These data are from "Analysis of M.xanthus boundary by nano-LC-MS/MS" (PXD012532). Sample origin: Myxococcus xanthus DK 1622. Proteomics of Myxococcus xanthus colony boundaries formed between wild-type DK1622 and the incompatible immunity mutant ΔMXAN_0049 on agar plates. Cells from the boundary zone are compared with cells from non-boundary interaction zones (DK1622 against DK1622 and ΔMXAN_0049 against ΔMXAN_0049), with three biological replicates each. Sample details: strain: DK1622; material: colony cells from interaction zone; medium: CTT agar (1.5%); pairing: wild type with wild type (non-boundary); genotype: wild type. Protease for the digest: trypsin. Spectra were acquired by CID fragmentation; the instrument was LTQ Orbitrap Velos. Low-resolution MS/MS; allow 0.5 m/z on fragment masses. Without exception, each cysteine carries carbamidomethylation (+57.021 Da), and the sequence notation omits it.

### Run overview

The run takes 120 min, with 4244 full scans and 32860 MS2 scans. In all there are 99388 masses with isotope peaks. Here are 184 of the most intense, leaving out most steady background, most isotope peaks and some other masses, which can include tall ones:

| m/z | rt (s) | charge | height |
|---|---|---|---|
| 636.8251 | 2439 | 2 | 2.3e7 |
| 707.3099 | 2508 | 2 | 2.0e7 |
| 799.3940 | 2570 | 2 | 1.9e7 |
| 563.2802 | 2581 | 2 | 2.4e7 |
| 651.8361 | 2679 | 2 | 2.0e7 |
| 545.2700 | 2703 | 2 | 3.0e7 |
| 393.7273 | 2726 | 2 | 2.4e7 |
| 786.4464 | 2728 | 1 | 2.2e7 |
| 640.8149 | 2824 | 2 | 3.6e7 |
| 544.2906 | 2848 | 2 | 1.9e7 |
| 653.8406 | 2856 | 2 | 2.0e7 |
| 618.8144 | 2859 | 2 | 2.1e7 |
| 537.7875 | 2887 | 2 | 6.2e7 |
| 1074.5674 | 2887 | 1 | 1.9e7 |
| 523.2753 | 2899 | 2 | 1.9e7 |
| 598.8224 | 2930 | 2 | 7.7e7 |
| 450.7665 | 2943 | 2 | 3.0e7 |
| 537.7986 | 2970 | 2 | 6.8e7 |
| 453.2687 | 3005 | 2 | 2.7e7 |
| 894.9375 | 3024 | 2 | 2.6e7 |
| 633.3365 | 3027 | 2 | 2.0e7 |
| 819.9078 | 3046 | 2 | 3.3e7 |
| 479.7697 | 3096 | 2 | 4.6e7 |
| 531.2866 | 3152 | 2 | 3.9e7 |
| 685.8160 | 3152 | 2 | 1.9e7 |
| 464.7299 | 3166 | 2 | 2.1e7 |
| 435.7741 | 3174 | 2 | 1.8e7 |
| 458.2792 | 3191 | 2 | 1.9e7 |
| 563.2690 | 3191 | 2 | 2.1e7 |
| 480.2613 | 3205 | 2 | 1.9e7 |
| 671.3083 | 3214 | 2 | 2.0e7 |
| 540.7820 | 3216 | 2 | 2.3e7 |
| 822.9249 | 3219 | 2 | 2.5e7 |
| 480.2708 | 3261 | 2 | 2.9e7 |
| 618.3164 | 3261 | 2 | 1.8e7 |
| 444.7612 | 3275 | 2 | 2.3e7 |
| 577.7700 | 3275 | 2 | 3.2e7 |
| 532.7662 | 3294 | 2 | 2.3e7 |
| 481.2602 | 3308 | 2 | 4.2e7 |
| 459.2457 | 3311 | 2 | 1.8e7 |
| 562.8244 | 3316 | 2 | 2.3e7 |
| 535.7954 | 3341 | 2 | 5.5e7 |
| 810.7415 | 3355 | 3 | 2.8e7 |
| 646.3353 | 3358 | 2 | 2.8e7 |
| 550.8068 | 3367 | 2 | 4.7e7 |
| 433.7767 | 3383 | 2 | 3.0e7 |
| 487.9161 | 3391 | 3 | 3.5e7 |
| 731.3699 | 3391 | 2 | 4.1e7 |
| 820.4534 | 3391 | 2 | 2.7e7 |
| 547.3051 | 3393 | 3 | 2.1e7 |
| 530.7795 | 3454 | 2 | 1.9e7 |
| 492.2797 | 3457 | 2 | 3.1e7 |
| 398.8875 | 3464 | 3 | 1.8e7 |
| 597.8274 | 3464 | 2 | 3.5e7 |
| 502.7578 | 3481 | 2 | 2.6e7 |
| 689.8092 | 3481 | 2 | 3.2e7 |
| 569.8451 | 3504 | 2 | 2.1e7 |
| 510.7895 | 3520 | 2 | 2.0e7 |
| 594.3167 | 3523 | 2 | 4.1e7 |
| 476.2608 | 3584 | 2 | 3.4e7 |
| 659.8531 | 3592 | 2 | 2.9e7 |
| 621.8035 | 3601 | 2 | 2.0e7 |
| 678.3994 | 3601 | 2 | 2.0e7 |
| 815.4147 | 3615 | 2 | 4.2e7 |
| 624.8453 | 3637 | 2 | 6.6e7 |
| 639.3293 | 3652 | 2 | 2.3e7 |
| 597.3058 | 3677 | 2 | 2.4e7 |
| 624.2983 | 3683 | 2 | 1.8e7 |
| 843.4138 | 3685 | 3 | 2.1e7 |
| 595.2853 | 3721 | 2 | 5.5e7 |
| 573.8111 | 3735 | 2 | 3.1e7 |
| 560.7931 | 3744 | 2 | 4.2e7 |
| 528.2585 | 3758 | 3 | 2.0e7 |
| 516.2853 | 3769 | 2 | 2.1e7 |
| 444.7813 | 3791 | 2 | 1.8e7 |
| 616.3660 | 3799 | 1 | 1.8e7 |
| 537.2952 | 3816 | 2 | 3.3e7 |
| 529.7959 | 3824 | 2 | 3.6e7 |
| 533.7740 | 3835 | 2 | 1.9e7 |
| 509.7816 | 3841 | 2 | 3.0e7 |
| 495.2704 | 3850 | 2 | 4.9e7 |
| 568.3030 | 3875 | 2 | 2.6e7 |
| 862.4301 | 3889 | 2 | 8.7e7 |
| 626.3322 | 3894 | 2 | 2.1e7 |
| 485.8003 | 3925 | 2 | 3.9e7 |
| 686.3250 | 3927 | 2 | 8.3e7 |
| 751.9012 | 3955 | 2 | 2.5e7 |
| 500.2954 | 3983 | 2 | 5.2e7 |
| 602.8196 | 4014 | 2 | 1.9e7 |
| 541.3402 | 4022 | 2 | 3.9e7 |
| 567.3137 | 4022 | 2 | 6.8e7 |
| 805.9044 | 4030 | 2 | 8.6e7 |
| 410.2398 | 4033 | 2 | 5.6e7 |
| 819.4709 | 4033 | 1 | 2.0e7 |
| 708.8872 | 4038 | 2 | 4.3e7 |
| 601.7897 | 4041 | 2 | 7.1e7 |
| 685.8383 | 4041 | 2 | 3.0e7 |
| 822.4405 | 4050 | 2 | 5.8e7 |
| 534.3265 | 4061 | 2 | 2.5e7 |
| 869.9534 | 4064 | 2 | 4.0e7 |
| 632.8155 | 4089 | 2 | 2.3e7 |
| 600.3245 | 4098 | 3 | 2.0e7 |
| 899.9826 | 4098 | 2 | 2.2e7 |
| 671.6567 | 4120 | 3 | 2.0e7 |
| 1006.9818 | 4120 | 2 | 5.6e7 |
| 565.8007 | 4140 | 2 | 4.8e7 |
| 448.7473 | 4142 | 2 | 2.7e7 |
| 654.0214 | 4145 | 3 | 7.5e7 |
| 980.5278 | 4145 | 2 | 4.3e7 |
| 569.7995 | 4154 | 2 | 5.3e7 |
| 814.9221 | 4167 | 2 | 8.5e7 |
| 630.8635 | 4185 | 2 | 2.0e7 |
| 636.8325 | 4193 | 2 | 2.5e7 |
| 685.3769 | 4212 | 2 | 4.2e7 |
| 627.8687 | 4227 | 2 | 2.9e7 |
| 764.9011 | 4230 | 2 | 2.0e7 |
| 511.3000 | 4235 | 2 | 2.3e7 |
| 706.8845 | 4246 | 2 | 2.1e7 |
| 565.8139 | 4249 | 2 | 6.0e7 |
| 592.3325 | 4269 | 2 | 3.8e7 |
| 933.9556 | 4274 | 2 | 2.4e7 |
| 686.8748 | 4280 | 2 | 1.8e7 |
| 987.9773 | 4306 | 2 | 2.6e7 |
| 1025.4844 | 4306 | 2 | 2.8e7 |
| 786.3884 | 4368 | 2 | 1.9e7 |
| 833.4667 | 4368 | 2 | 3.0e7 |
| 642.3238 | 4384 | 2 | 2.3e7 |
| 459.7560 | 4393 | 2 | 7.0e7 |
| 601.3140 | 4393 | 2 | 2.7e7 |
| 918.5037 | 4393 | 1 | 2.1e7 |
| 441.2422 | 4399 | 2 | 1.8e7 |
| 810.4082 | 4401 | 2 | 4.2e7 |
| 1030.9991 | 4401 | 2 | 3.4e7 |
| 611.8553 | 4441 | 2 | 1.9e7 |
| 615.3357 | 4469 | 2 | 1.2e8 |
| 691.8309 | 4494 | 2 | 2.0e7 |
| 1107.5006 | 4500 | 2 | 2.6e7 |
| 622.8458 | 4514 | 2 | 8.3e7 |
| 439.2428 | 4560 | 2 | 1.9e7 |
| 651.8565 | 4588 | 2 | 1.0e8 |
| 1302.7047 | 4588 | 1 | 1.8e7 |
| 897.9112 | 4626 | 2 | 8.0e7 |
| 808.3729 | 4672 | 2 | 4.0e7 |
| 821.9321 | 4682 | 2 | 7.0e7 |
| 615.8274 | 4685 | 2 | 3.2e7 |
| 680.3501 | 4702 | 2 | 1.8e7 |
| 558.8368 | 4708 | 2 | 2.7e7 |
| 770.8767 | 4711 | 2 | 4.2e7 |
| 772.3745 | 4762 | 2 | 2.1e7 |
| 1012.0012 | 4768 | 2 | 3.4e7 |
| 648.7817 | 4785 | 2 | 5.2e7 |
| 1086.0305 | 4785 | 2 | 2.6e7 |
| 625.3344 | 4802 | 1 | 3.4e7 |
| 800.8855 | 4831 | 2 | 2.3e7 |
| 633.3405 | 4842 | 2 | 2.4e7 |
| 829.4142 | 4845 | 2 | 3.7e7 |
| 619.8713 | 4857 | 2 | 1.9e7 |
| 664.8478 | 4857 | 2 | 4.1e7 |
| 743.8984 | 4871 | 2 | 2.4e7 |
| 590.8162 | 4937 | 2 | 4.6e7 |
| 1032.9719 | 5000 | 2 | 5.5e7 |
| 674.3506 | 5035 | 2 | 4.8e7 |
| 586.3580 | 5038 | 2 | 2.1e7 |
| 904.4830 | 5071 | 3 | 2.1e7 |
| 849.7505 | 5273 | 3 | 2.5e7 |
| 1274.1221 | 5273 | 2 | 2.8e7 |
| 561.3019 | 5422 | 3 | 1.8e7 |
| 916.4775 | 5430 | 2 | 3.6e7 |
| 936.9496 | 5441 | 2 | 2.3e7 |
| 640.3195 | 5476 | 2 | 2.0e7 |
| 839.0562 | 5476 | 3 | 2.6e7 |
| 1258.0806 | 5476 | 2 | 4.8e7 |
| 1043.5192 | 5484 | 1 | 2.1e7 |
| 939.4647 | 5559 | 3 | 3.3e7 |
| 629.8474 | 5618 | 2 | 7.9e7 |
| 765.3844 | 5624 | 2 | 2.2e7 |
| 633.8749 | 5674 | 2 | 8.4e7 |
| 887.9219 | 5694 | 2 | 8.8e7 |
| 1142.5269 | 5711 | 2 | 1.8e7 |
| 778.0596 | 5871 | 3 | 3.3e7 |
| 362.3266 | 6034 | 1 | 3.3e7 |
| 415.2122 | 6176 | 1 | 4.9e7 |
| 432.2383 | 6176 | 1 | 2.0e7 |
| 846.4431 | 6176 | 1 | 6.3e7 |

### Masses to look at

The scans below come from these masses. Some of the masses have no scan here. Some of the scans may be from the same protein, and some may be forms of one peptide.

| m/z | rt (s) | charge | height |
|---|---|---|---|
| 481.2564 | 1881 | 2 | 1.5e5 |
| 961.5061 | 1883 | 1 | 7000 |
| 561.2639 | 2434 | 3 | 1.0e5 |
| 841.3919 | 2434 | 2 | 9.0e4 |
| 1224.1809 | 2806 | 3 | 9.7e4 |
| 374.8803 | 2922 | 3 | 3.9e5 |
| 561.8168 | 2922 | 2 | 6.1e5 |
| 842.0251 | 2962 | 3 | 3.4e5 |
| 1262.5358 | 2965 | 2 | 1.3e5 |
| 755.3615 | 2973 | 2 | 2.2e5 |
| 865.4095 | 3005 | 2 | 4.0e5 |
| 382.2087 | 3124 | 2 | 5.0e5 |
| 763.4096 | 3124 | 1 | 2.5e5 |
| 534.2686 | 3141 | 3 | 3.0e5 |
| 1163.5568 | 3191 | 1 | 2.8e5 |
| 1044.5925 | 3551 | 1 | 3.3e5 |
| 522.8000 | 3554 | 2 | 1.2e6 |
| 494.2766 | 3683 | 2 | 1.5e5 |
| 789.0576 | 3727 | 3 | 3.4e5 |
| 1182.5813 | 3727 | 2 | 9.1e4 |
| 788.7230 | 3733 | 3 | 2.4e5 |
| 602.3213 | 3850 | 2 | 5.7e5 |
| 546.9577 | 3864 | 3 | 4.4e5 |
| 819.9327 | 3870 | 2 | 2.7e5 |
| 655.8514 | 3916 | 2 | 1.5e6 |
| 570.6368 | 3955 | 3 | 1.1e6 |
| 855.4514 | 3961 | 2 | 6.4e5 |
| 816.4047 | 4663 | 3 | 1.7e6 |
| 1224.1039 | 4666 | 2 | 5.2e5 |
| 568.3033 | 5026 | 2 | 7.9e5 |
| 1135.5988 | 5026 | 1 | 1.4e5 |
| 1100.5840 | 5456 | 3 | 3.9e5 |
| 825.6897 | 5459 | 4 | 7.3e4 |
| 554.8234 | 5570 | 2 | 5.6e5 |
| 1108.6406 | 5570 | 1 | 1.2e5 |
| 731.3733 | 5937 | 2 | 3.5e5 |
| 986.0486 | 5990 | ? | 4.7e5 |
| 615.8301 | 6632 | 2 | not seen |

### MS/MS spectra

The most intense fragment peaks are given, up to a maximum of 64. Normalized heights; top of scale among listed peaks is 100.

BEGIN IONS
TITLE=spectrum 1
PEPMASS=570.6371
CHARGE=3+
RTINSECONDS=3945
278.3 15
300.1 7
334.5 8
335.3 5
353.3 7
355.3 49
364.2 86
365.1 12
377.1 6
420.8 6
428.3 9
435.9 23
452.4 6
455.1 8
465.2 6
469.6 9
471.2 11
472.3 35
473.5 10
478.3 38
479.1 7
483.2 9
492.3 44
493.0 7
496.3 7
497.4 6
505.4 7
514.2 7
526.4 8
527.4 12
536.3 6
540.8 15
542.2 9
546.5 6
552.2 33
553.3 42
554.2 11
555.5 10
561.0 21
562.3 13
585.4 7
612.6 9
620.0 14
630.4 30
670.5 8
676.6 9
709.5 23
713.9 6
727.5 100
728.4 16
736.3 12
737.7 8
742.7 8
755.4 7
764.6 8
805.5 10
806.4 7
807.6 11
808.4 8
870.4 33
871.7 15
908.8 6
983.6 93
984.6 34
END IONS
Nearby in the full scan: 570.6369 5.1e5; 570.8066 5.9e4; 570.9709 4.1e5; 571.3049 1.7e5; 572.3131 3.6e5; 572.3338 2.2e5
Labelled peaks: 472.3 [y4], 630.4 [y6], 727.5 [y7], 364.2 [y7^2], 420.8 [y8^2], 478.3 [y9^2], 755.4 [b8], 870.4 [b9], 435.9 [b9^2], 983.6 [b10], 492.3 [b10^2], 540.8 [b11^2], 620.0 [b13^2], 473.5 [y4 iso1], 728.4 [y7 iso1], 984.6 [b10 iso1]
Best match: AIAGHGFTDIPGTPSIR
Match confidence: fairly confident, 90%
Lower-ranked matches: none found

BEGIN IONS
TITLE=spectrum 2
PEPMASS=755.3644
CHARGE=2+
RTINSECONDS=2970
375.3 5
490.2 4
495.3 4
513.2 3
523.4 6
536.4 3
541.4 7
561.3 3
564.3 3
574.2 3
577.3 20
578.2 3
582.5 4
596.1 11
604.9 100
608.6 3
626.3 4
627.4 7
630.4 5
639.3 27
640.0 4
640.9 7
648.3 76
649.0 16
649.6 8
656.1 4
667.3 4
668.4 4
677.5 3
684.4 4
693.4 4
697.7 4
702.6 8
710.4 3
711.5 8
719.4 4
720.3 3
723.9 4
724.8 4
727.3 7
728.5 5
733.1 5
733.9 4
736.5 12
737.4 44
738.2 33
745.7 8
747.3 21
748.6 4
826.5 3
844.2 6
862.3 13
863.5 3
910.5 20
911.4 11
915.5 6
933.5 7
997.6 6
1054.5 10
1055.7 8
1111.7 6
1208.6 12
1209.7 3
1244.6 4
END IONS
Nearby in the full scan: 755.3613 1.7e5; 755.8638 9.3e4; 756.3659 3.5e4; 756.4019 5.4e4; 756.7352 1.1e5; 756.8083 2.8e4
Labelled peaks: 375.3 [y3], 490.2 [y4], 577.3 [y5], 648.3 [y6], 910.5 [y8], 997.6 [y9], 1054.5 [y10], 1208.6 [y12], 604.9 [y12^2], 513.2 [b6], 862.3 [b9], 933.5 [b10], 630.4 [y6-H2O], 639.3 [y13-H2O^2], 495.3 [b6-H2O], 578.2 [y5 iso1], 863.5 [b9 iso1], 911.4 [y8 iso1], 1055.7 [y10 iso1], 1209.7 [y12 iso1]
Best match: VDSPGGSYVASDTVR
Match confidence: confident, 99%
Lower-ranked matches: none found

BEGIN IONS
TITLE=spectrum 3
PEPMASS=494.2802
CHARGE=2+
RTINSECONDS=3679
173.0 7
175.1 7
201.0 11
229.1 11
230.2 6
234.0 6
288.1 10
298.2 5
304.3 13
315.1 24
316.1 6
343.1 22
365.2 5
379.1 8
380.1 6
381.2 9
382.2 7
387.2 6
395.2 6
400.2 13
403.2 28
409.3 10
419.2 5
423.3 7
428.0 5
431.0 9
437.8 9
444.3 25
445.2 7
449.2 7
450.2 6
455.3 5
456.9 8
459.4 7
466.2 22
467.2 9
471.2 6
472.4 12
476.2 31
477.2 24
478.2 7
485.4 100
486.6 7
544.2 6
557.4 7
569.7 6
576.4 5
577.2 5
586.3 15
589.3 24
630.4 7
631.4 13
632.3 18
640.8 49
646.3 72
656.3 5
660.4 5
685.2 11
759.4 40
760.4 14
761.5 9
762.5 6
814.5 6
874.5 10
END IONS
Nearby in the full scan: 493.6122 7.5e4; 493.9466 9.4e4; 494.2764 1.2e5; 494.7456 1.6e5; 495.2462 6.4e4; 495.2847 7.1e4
Labelled peaks: 175.1 [y1], 387.2 [y3], 444.3 [y4], 557.4 [y5], 759.4 [y7], 874.5 [y8], 437.8 [y8^2], 229.1 [b2], 316.1 [b3], 431.0 [b4], 544.2 [b5], 298.2 [b3-H2O], 201.0 [a2], 288.1 [y2 or a3], 485.4 [parent-H2O^2], 445.2 [y4 iso1], 760.4 [y7 iso1]
Best match: IDSDLGVLR
Match confidence: confident, 99%
Lower-ranked matches: none found

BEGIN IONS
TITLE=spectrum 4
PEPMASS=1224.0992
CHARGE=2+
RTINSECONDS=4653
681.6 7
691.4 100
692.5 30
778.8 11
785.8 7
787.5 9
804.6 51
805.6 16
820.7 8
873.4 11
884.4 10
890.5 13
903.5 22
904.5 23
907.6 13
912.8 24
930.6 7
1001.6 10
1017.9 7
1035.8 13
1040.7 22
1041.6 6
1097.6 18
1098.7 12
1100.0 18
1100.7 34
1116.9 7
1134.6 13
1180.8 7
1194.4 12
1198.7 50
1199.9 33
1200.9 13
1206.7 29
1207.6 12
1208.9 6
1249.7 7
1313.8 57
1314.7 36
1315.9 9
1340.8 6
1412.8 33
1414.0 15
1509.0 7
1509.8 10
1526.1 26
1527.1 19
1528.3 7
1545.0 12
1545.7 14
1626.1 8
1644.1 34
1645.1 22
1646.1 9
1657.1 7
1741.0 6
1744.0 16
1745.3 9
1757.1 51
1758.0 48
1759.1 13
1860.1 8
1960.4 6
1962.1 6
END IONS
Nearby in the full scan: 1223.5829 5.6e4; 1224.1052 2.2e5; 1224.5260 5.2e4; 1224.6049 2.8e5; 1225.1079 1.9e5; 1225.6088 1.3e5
Labelled peaks: 691.4 [y6], 804.6 [y7], 903.5 [y8], 1040.7 [y9], 1097.6 [y10], 1198.7 [y11], 1313.8 [y12], 1412.8 [y13], 1526.1 [y14], 1657.1 [y15], 1744.0 [y16], 1035.8 [b10], 1134.6 [b11], 1249.7 [b12], 1545.0 [b15], 1644.1 [b16], 1757.1 [b17], 787.5 [y7-NH3], 1180.8 [y11-H2O], 1509.0 [y14-NH3], 904.5 [b9-H2O], 1116.9 [b11-H2O], 1626.1 [b16-H2O], 692.5 [y6 iso1], 805.6 [y7 iso1], 1041.6 [y9 iso1], 1098.7 [y10 iso1], 1199.9 [y11 iso1], 1314.7 [y12 iso1], 1527.1 [y14 iso1], 1645.1 [b16 iso1], 1758.0 [b17 iso1]
Best match: FTPAATDSMLVDTGHVLPQGAYR
Match confidence: confident, 99%
Lower-ranked matches: none found

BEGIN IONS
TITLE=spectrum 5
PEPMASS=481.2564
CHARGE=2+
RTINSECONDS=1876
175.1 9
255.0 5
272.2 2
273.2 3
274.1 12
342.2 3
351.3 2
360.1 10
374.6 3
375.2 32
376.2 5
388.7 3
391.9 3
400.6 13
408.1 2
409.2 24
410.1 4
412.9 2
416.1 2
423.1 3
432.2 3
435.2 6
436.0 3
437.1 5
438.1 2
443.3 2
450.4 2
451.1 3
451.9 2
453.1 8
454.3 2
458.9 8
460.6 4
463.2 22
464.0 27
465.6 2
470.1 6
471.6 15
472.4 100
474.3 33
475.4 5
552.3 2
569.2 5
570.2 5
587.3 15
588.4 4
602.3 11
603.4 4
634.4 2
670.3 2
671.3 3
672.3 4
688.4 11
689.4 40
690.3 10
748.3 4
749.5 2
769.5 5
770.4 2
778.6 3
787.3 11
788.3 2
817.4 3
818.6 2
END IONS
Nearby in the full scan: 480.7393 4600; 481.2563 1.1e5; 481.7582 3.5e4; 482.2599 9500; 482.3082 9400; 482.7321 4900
Labelled peaks: 175.1 [y1], 274.1 [y2], 375.2 [y3], 474.3 [y4], 602.3 [y5], 689.4 [y6], 817.4 [y7], 409.2 [y7^2], 273.2 [b3], 360.1 [b4], 587.3 [b6], 688.4 [b7], 787.3 [b8], 255.0 [b3-H2O], 342.2 [b4-H2O], 470.1 [b5-H2O], 569.2 [b6-H2O], 670.3 [b7-H2O], 472.4 [parent-H2O^2], 376.2 [y3 iso1], 475.4 [y4 iso1], 588.4 [b6 iso1], 603.4 [y5 iso1], 690.3 [y6 iso1], 788.3 [b8 iso1]
Best match: GSQSQVTVR
Match confidence: confident, 99%
Lower-ranked matches: none found

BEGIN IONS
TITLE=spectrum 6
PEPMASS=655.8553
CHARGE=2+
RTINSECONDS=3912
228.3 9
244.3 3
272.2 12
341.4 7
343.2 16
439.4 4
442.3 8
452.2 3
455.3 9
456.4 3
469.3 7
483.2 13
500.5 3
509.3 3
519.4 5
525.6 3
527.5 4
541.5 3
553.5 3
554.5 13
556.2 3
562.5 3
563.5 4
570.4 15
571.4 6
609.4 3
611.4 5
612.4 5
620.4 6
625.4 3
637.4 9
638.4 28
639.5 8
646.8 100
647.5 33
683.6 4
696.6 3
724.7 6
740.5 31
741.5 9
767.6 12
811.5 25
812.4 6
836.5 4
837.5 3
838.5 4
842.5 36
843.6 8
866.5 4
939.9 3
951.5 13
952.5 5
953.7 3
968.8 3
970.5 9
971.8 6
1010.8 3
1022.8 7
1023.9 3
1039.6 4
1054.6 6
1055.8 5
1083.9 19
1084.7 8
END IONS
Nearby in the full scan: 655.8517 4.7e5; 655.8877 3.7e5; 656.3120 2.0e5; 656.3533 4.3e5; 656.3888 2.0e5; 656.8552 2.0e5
Labelled peaks: 272.2 [y2], 343.2 [y3], 442.3 [y4], 570.4 [y5], 740.5 [y7], 811.5 [y8], 1054.6 [y10], 1039.6 [b10], 483.2 [b4-NH3], 611.4 [b6-NH3], 951.5 [b9-NH3], 646.8 [parent-H2O^2], 741.5 [y7 iso1], 812.4 [y8 iso1], 952.5 [b9-NH3 iso1]
Best match: QQGWAGLQVAPR
Match confidence: confident, 99%
Lower-ranked matches: none found

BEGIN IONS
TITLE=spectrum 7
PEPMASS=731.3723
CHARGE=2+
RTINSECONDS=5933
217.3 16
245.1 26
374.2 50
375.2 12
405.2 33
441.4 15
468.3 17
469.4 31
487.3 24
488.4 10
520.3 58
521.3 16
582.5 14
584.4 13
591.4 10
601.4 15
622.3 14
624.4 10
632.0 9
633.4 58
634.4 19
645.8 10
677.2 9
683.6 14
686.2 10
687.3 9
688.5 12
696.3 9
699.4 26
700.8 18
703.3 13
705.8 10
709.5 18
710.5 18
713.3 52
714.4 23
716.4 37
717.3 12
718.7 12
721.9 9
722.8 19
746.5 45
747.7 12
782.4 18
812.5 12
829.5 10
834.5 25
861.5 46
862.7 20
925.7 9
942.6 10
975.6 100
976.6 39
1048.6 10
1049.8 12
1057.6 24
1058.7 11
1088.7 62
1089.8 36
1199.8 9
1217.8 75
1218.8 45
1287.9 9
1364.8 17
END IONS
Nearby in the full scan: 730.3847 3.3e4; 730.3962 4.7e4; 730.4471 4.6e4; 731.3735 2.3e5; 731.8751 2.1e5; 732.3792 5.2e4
Labelled peaks: 405.2 [y3], 520.3 [y4], 633.4 [y5], 746.5 [y6], 861.5 [y7], 975.6 [y8], 1088.7 [y9], 1217.8 [y10], 1364.8 [y11], 245.1 [b2], 374.2 [b3], 487.3 [b4], 601.4 [b5], 716.4 [b6], 829.5 [b7], 942.6 [b8], 1057.6 [b9], 469.4 [b4-H2O], 584.4 [b5-NH3], 699.4 [b6-NH3], 812.5 [b7-NH3], 217.3 [a2], 375.2 [b3 iso1], 521.3 [y4 iso1], 634.4 [y5 iso1], 717.3 [b6 iso1], 747.7 [y6 iso1], 862.7 [y7 iso1], 976.6 [y8 iso1], 1058.7 [b9 iso1], 1089.8 [y9 iso1], 1218.8 [y10 iso1]
Best match: PFELNDLLDMVR
Match confidence: confident, 99%
Lower-ranked matches: none found

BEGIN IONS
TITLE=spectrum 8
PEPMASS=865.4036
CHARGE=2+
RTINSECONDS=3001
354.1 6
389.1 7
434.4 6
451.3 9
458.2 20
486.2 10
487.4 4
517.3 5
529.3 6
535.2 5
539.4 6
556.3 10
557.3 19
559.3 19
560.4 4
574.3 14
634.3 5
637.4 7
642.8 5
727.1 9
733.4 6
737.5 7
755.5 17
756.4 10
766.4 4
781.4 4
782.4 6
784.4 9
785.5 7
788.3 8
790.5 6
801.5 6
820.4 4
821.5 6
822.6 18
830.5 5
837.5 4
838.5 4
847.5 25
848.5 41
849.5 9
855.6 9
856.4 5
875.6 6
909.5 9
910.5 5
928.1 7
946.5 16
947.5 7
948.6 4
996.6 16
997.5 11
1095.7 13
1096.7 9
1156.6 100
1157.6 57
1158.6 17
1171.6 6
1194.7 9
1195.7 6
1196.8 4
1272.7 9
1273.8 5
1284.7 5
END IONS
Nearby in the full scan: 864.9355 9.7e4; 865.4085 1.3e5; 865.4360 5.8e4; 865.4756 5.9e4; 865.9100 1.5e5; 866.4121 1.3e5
Labelled peaks: 458.2 [y4], 559.3 [y5], 788.3 [y7], 946.5 [y9], 1156.6 [y11], 1284.7 [y12], 642.8 [y12^2], 727.1 [y14^2], 755.5 [y15^2], 574.3 [b6], 784.4 [b8], 1171.6 [b12], 1272.7 [b13], 556.3 [b6-H2O], 557.3 [b6-NH3], 766.4 [b8-H2O], 837.5 [b9-H2O], 838.5 [b9-NH3], 560.4 [y5 iso1], 947.5 [y9 iso1], 1157.6 [y11 iso1], 1273.8 [b13 iso1]
Best match: GYGPAQPIASNDTPEGR
Match confidence: fairly confident, 90%
Lower-ranked matches: none found

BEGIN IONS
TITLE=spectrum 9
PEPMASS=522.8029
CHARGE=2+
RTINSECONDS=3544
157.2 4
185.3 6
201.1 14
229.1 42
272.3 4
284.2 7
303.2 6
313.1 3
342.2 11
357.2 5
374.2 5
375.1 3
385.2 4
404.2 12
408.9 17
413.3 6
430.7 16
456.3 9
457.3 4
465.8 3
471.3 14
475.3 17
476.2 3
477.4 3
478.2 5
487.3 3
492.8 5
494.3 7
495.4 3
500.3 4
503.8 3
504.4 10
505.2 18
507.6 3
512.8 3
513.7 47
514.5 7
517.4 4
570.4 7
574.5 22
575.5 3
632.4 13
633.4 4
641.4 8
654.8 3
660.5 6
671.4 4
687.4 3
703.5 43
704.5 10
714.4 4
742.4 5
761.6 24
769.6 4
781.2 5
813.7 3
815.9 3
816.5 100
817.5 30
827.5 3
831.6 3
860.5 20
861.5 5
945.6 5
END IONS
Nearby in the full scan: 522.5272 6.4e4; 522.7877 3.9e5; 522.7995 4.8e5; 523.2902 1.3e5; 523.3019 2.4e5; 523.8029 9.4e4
Labelled peaks: 374.2 [y3], 475.3 [y4], 574.5 [y5], 703.5 [y6], 816.5 [y7], 408.9 [y7^2], 945.6 [y8], 229.1 [b2], 342.2 [b3], 471.3 [b4], 570.4 [b5], 671.4 [b6], 201.1 [a2], 513.7 [parent-H2O^2], 476.2 [y4 iso1], 575.5 [y5 iso1], 704.5 [y6 iso1], 817.5 [y7 iso1]
Best match: VEIEVTNLK
Match confidence: confident, 99%
Lower-ranked matches: none found

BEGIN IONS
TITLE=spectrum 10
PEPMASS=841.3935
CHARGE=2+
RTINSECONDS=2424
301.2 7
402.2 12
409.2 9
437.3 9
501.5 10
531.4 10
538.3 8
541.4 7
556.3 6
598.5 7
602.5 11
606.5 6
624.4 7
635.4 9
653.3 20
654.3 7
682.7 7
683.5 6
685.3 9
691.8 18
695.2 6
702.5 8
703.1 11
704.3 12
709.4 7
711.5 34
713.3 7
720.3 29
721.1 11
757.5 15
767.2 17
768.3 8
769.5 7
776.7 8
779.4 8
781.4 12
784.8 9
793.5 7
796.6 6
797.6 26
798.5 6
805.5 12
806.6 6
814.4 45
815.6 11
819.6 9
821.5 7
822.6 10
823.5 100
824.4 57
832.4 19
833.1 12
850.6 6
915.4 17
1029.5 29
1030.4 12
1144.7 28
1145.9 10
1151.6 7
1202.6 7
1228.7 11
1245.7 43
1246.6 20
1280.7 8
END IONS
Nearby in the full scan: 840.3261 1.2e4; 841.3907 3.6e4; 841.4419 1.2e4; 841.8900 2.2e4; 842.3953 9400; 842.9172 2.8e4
Labelled peaks: 402.2 [y3], 531.4 [y4], 757.5 [y6], 814.4 [y7], 915.4 [y8], 1029.5 [y9], 1144.7 [y10], 1245.7 [y11], 691.8 [y12^2], 720.3 [y13^2], 784.8 [y14^2], 437.3 [b4], 538.3 [b5], 653.3 [b6], 767.2 [b7], 1151.6 [b11], 1280.7 [b12], 796.6 [y7-H2O], 711.5 [y13-H2O^2], 635.4 [b6-H2O], 409.2 [a4], 832.4 [parent-H2O^2], 654.3 [b6 iso1], 768.3 [b7 iso1], 1030.4 [y9 iso1], 1145.9 [y10 iso1], 1246.6 [y11 iso1]
Best match: IEGHTDNTGPEELNR
Match confidence: confident, 99%
Lower-ranked matches: none found

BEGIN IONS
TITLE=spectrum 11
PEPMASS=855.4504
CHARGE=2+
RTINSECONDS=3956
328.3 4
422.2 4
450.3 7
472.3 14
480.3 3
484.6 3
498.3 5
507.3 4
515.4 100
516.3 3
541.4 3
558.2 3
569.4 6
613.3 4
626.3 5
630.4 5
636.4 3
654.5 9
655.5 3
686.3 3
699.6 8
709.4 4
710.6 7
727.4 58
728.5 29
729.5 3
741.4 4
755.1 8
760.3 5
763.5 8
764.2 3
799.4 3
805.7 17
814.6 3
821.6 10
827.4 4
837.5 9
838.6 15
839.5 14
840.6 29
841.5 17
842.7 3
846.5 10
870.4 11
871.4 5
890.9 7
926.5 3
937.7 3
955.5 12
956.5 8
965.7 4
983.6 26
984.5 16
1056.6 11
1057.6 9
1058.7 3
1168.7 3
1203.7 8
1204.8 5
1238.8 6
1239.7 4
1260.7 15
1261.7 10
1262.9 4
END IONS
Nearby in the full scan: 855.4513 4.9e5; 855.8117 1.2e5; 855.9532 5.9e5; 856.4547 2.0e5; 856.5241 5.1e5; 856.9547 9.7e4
The same neutral mass as scan 1, at another charge and at about the same time. The peaks in common include that scan's b9, b10, y4, y6 and y7.
Labelled peaks: 472.3 [y4], 630.4 [y6], 727.4 [y7], 840.6 [y8], 955.5 [y9], 1056.6 [y10], 1203.7 [y11], 1260.7 [y12], 699.6 [y13^2], 763.5 [y15^2], 450.3 [b5], 507.3 [b6], 654.5 [b7], 870.4 [b9], 983.6 [b10], 1238.8 [b13], 613.3 [y6-NH3], 709.4 [y7-H2O], 636.4 [b7-H2O], 422.2 [a5], 846.5 [parent-H2O^2], 655.5 [b7 iso1], 728.5 [y7 iso1], 841.5 [y8 iso1], 871.4 [b9 iso1], 956.5 [y9 iso1], 984.5 [b10 iso1], 1057.6 [y10 iso1], 1204.8 [y11 iso1], 1239.7 [b13 iso1], 1261.7 [y12 iso1]
Best match: AIAGHGFTDIPGTPSIR
Match confidence: confident, 99%
Lower-ranked matches: none found

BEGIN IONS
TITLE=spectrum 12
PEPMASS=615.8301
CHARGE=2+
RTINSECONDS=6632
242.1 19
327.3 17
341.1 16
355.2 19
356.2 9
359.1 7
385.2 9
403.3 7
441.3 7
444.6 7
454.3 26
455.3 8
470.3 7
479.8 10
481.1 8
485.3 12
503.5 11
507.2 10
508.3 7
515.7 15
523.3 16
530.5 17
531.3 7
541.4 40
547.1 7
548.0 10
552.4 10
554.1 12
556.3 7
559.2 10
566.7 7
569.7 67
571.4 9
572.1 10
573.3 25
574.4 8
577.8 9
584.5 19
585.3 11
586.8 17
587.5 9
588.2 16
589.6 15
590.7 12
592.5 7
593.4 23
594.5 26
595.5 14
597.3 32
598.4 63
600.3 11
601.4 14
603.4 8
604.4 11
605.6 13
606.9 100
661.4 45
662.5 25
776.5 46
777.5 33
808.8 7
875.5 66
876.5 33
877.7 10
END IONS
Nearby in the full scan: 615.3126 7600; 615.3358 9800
Labelled peaks: none
Best match: unknown

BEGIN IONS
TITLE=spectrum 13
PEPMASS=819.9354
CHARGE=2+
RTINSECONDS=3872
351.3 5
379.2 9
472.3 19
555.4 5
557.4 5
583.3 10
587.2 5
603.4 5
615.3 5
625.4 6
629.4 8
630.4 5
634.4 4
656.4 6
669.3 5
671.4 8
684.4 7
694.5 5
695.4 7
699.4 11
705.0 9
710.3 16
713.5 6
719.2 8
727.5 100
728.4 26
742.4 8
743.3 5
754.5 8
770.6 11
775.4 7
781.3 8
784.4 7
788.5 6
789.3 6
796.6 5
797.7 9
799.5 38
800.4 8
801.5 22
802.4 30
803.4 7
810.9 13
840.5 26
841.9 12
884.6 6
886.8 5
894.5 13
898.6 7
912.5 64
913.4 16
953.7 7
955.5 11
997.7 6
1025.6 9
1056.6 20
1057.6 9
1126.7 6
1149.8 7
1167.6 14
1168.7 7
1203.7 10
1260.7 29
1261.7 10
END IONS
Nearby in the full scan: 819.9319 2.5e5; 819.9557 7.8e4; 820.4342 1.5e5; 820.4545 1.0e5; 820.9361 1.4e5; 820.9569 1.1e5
Against scan 11, this peptide measures about 71.03 Da lighter. Shared peaks include scan 11's y6, y7, y8, y9, y10, y11, y12 and y13^2. Shifted by that mass: scan 11's b5 to 379.2 (b4 here), b7 to 583.3 (b6 here), b9 to 799.5 (b8 here), b10 to 912.5 (b9 here), b13 to 1167.6 (b12 here).
Labelled peaks: 472.3 [y4], 630.4 [y6], 727.5 [y7], 840.5 [y8], 955.5 [y9], 1056.6 [y10], 1203.7 [y11], 1260.7 [y12], 699.4 [y13^2], 379.2 [b4], 583.3 [b6], 684.4 [b7], 799.5 [b8], 912.5 [b9], 1167.6 [b12], 710.3 [y7-NH3], 754.5 [y15-H2O^2], 781.3 [b8-H2O], 894.5 [b9-H2O], 351.3 [a4], 656.4 [a7], 884.6 [a9], 810.9 [parent-H2O^2], 728.4 [y7 iso1], 800.4 [b8 iso1], 913.4 [b9 iso1], 1057.6 [y10 iso1], 1168.7 [b12 iso1], 1261.7 [y12 iso1]
Best match: IAGHGFTDIPGTPSIR
Match confidence: confident, 99%
Lower-ranked matches: none found

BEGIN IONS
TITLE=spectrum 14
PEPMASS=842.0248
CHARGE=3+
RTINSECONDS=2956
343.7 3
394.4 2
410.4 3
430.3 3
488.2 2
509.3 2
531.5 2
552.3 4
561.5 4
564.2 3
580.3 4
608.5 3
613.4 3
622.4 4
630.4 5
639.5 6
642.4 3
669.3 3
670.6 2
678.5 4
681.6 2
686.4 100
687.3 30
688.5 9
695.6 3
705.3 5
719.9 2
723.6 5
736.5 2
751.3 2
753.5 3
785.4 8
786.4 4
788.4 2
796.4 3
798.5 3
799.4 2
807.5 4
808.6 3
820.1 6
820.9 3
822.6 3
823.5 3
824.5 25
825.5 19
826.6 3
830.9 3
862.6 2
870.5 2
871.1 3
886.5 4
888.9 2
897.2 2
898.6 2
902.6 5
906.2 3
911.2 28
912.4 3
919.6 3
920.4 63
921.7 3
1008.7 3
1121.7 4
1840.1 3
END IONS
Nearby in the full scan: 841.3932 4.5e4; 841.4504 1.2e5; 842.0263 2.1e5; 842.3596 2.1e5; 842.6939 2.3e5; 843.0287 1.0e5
Labelled peaks: 686.4 [y6], 343.7 [y6^2], 785.4 [y7], 886.5 [y8], 552.3 [b5], 561.5 [b10^2], 820.1 [b15^2], 870.5 [b16^2], 920.4 [b17^2], 669.3 [y6-NH3], 911.2 [b17-H2O^2], 687.3 [y6 iso1], 786.4 [y7 iso1]
Best match: SHTPEQCPALDDDGDTVPNGQDR
Match confidence: fairly confident, 90%
Lower-ranked matches: none found

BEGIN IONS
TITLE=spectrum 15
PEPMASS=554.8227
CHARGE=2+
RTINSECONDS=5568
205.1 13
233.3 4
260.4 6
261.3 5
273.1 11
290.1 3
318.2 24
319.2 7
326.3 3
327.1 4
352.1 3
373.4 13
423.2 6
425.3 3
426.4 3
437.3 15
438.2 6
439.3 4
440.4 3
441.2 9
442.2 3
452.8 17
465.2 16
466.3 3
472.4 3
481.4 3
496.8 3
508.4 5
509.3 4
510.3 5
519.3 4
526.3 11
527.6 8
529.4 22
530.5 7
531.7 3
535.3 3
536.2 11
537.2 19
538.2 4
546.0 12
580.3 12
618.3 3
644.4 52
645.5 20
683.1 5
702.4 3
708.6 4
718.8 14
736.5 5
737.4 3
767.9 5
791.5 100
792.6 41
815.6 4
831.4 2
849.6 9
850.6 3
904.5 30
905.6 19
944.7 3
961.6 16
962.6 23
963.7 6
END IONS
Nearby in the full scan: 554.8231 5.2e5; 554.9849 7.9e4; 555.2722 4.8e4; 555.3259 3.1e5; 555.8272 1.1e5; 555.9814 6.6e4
Labelled peaks: 373.4 [y3], 472.4 [y4], 529.4 [y5], 644.4 [y6], 791.5 [y7], 904.5 [y8], 452.8 [y8^2], 961.6 [y9], 481.4 [y9^2], 205.1 [b2], 318.2 [b3], 465.2 [b4], 580.3 [b5], 736.5 [b7], 962.6 [b9], 831.4 [b8-H2O], 290.1 [a3], 437.3 [a4], 546.0 [parent-H2O^2], 466.3 [b4 iso1], 530.5 [y5 iso1], 645.5 [y6 iso1], 792.6 [y7 iso1], 905.6 [y8 iso1], 963.7 [b9 iso1]
Best match: FGLFDGVLIK
Match confidence: confident, 99%
Lower-ranked matches: none found

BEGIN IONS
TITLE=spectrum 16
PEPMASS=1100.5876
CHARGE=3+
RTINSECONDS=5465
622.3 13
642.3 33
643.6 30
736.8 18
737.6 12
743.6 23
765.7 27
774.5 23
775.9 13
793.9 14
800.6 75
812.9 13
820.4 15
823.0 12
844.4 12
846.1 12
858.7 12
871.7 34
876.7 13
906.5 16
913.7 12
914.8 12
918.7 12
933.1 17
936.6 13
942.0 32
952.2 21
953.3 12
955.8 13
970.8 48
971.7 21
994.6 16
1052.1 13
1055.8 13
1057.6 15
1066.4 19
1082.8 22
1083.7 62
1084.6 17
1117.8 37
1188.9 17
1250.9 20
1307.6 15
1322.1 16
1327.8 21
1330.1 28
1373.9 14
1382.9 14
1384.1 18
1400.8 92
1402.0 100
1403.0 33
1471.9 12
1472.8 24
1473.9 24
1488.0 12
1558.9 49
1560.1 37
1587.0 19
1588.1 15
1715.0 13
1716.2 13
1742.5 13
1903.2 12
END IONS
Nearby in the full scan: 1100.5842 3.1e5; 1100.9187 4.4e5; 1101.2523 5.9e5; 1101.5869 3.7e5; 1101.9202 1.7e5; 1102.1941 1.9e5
Labelled peaks: 642.3 [y6], 743.6 [y7], 800.6 [y8], 913.7 [y9], 970.8 [y10], 1117.8 [y11], 1188.9 [y12], 1400.8 [y14], 1471.9 [y15], 1558.9 [y16], 1715.0 [y18], 858.7 [b8], 1373.9 [b14], 871.7 [b18^2], 1250.9 [b26^2], 1330.1 [b28^2], 1382.9 [y29^2 or y14-H2O], 971.7 [y10 iso1], 1402.0 [y14 iso1], 1560.1 [y16 iso1], 1716.2 [y18 iso1]
Best match: LPVIIHQGGNGADTLVGVSAPDAFGLGTPELGAR
Match confidence: fairly confident, 90%
Lower-ranked matches: none found

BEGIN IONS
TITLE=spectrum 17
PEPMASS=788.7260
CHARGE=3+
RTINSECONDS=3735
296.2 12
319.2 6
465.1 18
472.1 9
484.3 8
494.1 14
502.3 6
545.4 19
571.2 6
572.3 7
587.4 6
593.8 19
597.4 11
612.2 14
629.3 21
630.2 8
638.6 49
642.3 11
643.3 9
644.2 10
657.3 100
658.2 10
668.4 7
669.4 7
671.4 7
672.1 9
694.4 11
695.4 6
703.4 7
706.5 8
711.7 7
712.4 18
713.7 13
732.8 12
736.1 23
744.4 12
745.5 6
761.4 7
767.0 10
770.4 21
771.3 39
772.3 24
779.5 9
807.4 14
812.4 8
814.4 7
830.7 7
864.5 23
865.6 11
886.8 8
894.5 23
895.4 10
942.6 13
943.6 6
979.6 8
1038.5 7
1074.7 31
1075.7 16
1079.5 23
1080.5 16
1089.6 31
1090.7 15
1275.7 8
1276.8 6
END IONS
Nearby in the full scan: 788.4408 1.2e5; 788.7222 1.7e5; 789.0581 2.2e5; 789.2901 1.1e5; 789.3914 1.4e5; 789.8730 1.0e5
Labelled peaks: 706.5 [y6], 807.4 [y7], 894.5 [y8], 1079.5 [y10], 1275.7 [y12], 638.6 [y12^2], 642.3 [y17^3], 814.4 [b7], 942.6 [b8], 1089.6 [b9], 545.4 [b9^2], 593.8 [b10^2], 672.1 [b12^2], 736.1 [b13^2], 779.5 [b14^2], 886.8 [b16^2], 629.3 [y12-H2O^2], 767.0 [y14-H2O^2], 770.4 [b14-H2O^2], 895.4 [y8 iso1], 943.6 [b8 iso1], 1080.5 [y10 iso1], 1090.7 [b9 iso1], 1276.8 [y12 iso1]
Best match: LPTEHHVQFPVGQSTLSDSER
Match confidence: confident, 99%
Lower-ranked matches: none found

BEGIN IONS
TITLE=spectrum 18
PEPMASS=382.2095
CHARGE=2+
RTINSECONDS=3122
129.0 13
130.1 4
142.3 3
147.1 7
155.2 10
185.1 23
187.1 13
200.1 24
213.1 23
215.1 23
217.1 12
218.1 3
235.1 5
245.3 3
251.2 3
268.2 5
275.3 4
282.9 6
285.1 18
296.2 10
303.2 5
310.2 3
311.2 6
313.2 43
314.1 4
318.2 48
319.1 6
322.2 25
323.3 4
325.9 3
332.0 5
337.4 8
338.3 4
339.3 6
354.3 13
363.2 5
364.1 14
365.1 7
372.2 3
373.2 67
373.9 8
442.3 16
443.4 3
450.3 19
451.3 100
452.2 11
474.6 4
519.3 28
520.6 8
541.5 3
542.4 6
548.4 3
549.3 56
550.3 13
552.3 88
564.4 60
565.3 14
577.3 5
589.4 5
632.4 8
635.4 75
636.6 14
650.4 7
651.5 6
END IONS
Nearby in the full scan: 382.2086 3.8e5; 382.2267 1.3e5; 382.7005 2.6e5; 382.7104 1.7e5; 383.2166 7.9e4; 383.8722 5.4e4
Labelled peaks: 322.2 [y2], 451.3 [y3], 564.4 [y4], 635.4 [y5], 318.2 [y5^2], 129.0 [b2], 200.1 [b3], 313.2 [b4], 442.3 [b5], 589.4 [b6], 373.2 [parent-H2O^2], 443.4 [b5 iso1], 452.2 [y3 iso1], 565.3 [y4 iso1], 636.6 [y5 iso1]
Best match: GAALEFR
Match confidence: confident, 99%
Lower-ranked matches: none found

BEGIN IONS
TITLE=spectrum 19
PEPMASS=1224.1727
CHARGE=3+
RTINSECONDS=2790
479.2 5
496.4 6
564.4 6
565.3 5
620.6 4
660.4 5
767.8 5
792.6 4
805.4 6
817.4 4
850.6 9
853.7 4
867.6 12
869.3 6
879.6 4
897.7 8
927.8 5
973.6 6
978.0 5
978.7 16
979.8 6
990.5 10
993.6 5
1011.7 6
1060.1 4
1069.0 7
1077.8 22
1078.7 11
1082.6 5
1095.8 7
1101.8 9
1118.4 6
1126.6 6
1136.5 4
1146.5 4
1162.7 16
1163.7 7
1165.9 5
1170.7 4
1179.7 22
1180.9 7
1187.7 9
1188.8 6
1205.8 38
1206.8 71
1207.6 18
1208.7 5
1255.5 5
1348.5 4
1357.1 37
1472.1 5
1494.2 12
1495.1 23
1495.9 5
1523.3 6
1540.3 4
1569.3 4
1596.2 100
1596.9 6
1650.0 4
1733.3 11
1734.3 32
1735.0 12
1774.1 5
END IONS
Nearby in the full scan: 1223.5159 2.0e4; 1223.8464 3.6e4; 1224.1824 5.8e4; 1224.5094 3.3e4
Labelled peaks: none
Best match: unidentified

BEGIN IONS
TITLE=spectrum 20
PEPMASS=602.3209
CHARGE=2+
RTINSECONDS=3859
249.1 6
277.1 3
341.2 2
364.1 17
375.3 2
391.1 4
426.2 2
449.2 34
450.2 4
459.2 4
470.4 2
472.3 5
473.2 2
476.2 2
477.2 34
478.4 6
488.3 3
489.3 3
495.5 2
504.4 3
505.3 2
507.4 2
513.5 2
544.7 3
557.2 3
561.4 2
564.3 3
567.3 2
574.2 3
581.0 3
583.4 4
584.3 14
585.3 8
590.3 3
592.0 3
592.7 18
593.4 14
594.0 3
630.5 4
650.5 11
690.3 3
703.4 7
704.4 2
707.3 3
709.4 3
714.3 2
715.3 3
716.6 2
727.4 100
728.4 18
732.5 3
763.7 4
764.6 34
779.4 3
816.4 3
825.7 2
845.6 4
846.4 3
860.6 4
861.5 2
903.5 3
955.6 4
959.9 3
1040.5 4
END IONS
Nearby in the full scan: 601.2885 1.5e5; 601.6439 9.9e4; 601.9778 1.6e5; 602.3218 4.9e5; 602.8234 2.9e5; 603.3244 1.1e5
Relative to scan 13, the neutral mass is about 435.23 Da lighter. The peaks in common include that scan's y4, y7 and y9. Shifted by that mass: that scan's b7 to 249.1 (b2 here), b8 to 364.1 (b3 here), b9 to 477.2 (b4 here), b12 to 732.5 (b7 here).
Labelled peaks: 375.3 [y3], 472.3 [y4], 727.4 [y7], 955.6 [y9], 249.1 [b2], 364.1 [b3], 477.2 [b4], 574.2 [b5], 732.5 [b7], 709.4 [y7-H2O], 459.2 [b4-H2O], 714.3 [b7-H2O], 449.2 [a4], 593.4 [parent-H2O^2], 473.2 [y4 iso1], 728.4 [y7 iso1]
Best match: FTDIPGTPSIR
Match confidence: confident, 99%
Lower-ranked matches: none found

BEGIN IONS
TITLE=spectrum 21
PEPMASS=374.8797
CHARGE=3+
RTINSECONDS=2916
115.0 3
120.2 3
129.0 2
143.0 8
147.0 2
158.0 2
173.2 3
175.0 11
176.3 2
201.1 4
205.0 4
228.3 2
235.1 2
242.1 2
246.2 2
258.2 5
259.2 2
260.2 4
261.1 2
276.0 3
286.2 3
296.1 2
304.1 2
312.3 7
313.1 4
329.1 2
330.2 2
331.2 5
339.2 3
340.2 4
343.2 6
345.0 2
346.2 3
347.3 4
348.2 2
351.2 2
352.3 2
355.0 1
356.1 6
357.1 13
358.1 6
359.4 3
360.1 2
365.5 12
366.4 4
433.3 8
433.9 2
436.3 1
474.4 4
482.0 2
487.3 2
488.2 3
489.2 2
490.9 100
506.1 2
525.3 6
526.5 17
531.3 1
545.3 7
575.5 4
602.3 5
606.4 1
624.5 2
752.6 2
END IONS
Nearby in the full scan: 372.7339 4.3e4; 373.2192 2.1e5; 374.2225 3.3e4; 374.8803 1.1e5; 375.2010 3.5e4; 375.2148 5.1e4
Labelled peaks: 147.0 [y1], 331.2 [y3], 525.3 [y5], 624.5 [y6], 433.3 [y9^2], 490.9 [y10^2], 526.5 [y11^2], 143.0 [b2], 258.2 [b3], 115.0 [a2]
Best match: AADIGAVGHLAK
Match confidence: confident, 99%
Lower-ranked matches: none found

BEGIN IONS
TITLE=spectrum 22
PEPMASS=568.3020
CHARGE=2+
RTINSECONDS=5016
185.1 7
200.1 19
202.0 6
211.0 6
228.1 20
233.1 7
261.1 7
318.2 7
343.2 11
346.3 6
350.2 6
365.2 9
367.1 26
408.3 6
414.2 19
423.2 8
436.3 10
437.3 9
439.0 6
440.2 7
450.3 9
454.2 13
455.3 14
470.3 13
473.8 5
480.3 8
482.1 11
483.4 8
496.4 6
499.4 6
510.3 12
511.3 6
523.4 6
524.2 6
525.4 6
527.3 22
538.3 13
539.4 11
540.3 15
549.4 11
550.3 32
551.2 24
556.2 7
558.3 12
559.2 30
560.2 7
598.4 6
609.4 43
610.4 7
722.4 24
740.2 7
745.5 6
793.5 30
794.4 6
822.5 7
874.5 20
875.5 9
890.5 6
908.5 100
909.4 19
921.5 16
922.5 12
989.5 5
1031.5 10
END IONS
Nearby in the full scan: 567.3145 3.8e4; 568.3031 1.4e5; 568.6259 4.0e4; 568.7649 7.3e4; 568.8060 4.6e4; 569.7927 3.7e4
Labelled peaks: 423.2 [y3], 538.3 [y4], 609.4 [y5], 722.4 [y6], 793.5 [y7], 908.5 [y8], 228.1 [b2], 343.2 [b3], 414.2 [b4], 527.3 [b5], 598.4 [b6], 989.5 [b9], 890.5 [y8-H2O], 211.0 [b2-NH3], 510.3 [b5-NH3], 200.1 [a2], 559.2 [parent-H2O^2], 610.4 [y5 iso1], 794.4 [y7 iso1], 909.4 [y8 iso1]
Best match: NLDAIADYLK
Match confidence: confident, 99%
Lower-ranked matches: none found

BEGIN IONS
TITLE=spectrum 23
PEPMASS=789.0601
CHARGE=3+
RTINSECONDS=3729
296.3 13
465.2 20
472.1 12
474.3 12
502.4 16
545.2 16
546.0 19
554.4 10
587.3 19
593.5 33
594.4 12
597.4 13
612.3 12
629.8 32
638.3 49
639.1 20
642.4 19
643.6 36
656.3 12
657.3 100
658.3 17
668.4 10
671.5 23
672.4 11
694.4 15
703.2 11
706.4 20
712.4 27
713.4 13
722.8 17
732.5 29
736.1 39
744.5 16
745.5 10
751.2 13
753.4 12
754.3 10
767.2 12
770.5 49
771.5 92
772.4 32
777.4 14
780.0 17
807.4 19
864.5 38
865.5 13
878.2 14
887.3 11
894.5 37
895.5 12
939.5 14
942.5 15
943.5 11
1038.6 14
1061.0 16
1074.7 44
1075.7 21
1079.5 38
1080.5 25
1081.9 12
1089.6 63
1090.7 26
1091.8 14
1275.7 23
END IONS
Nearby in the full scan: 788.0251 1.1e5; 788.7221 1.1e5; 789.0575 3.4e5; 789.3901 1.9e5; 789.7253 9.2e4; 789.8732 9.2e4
Labelled peaks: 593.5 [y5], 706.4 [y6], 807.4 [y7], 894.5 [y8], 1079.5 [y10], 1275.7 [y12], 638.3 [y12^2], 642.4 [y17^3], 942.5 [b8], 472.1 [b8^2], 1089.6 [b9], 643.6 [b11^2], 736.1 [b13^2], 770.5 [b14-H2O^2], 594.4 [y5 iso1], 895.5 [y8 iso1], 943.5 [b8 iso1], 1080.5 [y10 iso1], 1090.7 [b9 iso1]
Best match: LPTEHHVQFPVGQSTLSDSER selected as M+1
Match confidence: leaning, 70%
Lower-ranked matches: LPTEHHVQ[Deamidated]FPVGQSTLSDSER (doubtful, 10%)

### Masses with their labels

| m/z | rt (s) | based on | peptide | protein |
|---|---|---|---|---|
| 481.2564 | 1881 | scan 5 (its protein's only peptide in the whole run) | GSQSQVTVR | DUF4440 domain-containing protein (Q1D4H9) (rests on one peptide) |
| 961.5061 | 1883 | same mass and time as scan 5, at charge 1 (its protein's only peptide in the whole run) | GSQSQVTVR | DUF4440 domain-containing protein (Q1D4H9) (rests on one peptide) |
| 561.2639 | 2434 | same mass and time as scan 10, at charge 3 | IEGHTDNTGPEELNR | OmpA domain protein (Q1CYZ8) |
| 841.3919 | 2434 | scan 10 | IEGHTDNTGPEELNR | OmpA domain protein (Q1CYZ8) |
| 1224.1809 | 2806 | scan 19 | unknown | - |
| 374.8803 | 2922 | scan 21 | AADIGAVGHLAK | Response regulator (Q1D852) |
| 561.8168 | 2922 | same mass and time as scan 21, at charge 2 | AADIGAVGHLAK | Response regulator (Q1D852) |
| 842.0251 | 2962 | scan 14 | SHTPEQCPALDDDGDTVPNGQDR | OmpA domain protein (Q1CYZ8) |
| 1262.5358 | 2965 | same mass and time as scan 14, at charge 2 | SHTPEQCPALDDDGDTVPNGQDR | OmpA domain protein (Q1CYZ8) |
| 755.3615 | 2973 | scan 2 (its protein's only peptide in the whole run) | VDSPGGSYVASDTVR | Signal peptide peptidase SppA (A0AAE6KW46) (rests on one peptide) |
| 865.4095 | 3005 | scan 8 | GYGPAQPIASNDTPEGR | OmpA domain protein (Q1CYZ8) |
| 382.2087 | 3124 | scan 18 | GAALEFR | Biotin carboxylase (Q1A7N2) |
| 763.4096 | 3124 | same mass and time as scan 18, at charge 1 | GAALEFR | Biotin carboxylase (Q1A7N2) |
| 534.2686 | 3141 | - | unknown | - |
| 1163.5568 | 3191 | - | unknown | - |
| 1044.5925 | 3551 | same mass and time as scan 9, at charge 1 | VEIEVTNLK | nadC |
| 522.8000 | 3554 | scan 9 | VEIEVTNLK | nadC |
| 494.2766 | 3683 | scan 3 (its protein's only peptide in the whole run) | IDSDLGVLR | ABC1 domain protein (Q1D5J4) (rests on one peptide) |
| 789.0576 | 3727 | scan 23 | LPTEHHVQFPVGQSTLSDSER selected as M+1 (uncertain) | OmpA domain protein (Q1CYZ8), if the peptide is right |
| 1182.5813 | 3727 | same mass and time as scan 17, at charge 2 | LPTEHHVQFPVGQSTLSDSER | OmpA domain protein (Q1CYZ8) |
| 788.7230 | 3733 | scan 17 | LPTEHHVQFPVGQSTLSDSER | OmpA domain protein (Q1CYZ8) |
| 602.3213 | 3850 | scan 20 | FTDIPGTPSIR | OmpA domain protein (Q1CYZ8) |
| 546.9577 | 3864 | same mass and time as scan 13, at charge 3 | IAGHGFTDIPGTPSIR | OmpA domain protein (Q1CYZ8) |
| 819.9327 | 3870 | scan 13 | IAGHGFTDIPGTPSIR | OmpA domain protein (Q1CYZ8) |
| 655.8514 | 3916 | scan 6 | QQGWAGLQVAPR | OmpA domain protein (Q1CYZ8) |
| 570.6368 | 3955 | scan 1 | AIAGHGFTDIPGTPSIR | OmpA domain protein (Q1CYZ8) |
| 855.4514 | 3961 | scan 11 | AIAGHGFTDIPGTPSIR | OmpA domain protein (Q1CYZ8) |
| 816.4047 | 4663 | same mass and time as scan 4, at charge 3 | FTPAATDSMLVDTGHVLPQGAYR | OmpA domain protein (Q1CYZ8) |
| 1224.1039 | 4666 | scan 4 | FTPAATDSMLVDTGHVLPQGAYR | OmpA domain protein (Q1CYZ8) |
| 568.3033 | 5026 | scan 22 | NLDAIADYLK | OmpA domain protein (Q1CYZ8) |
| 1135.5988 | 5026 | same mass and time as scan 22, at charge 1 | NLDAIADYLK | OmpA domain protein (Q1CYZ8) |
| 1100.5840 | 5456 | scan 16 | LPVIIHQGGNGADTLVGVSAPDAFGLGTPELGAR | OmpA domain protein (Q1CYZ8) |
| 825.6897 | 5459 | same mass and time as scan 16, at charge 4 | LPVIIHQGGNGADTLVGVSAPDAFGLGTPELGAR | OmpA domain protein (Q1CYZ8) |
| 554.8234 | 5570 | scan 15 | FGLFDGVLIK | nadC |
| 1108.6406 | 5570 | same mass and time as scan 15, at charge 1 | FGLFDGVLIK | nadC |
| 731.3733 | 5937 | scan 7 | PFELNDLLDMVR | Response regulator (Q1D852) |
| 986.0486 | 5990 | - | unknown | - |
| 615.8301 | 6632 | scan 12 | unknown | - |

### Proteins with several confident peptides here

- Scans 1, 4, 6, 8, 10, 11, 13, 14, 16, 17, 20 and 22: 11 peptides of OmpA domain protein (MXAN_6246, Q1CYZ8). These scans cover residues 51-73, 122-155, 188-199, 284-300, 323-345, 425-445, 447-456, 465-479 and 507-523 of its 538 residues. Scan 23 may belong here too.
- Scans 7 and 21: 2 peptides of Response regulator (MXAN_2962, Q1D852). These scans cover residues 90-113 of its 125 residues.
- Scans 9 and 15: 2 peptides of Probable nicotinate-nucleotide pyrophosphorylase [carboxylating] (nadC, Q1D3Z3). These scans cover residues 157-166 and 194-202 of its 294 residues.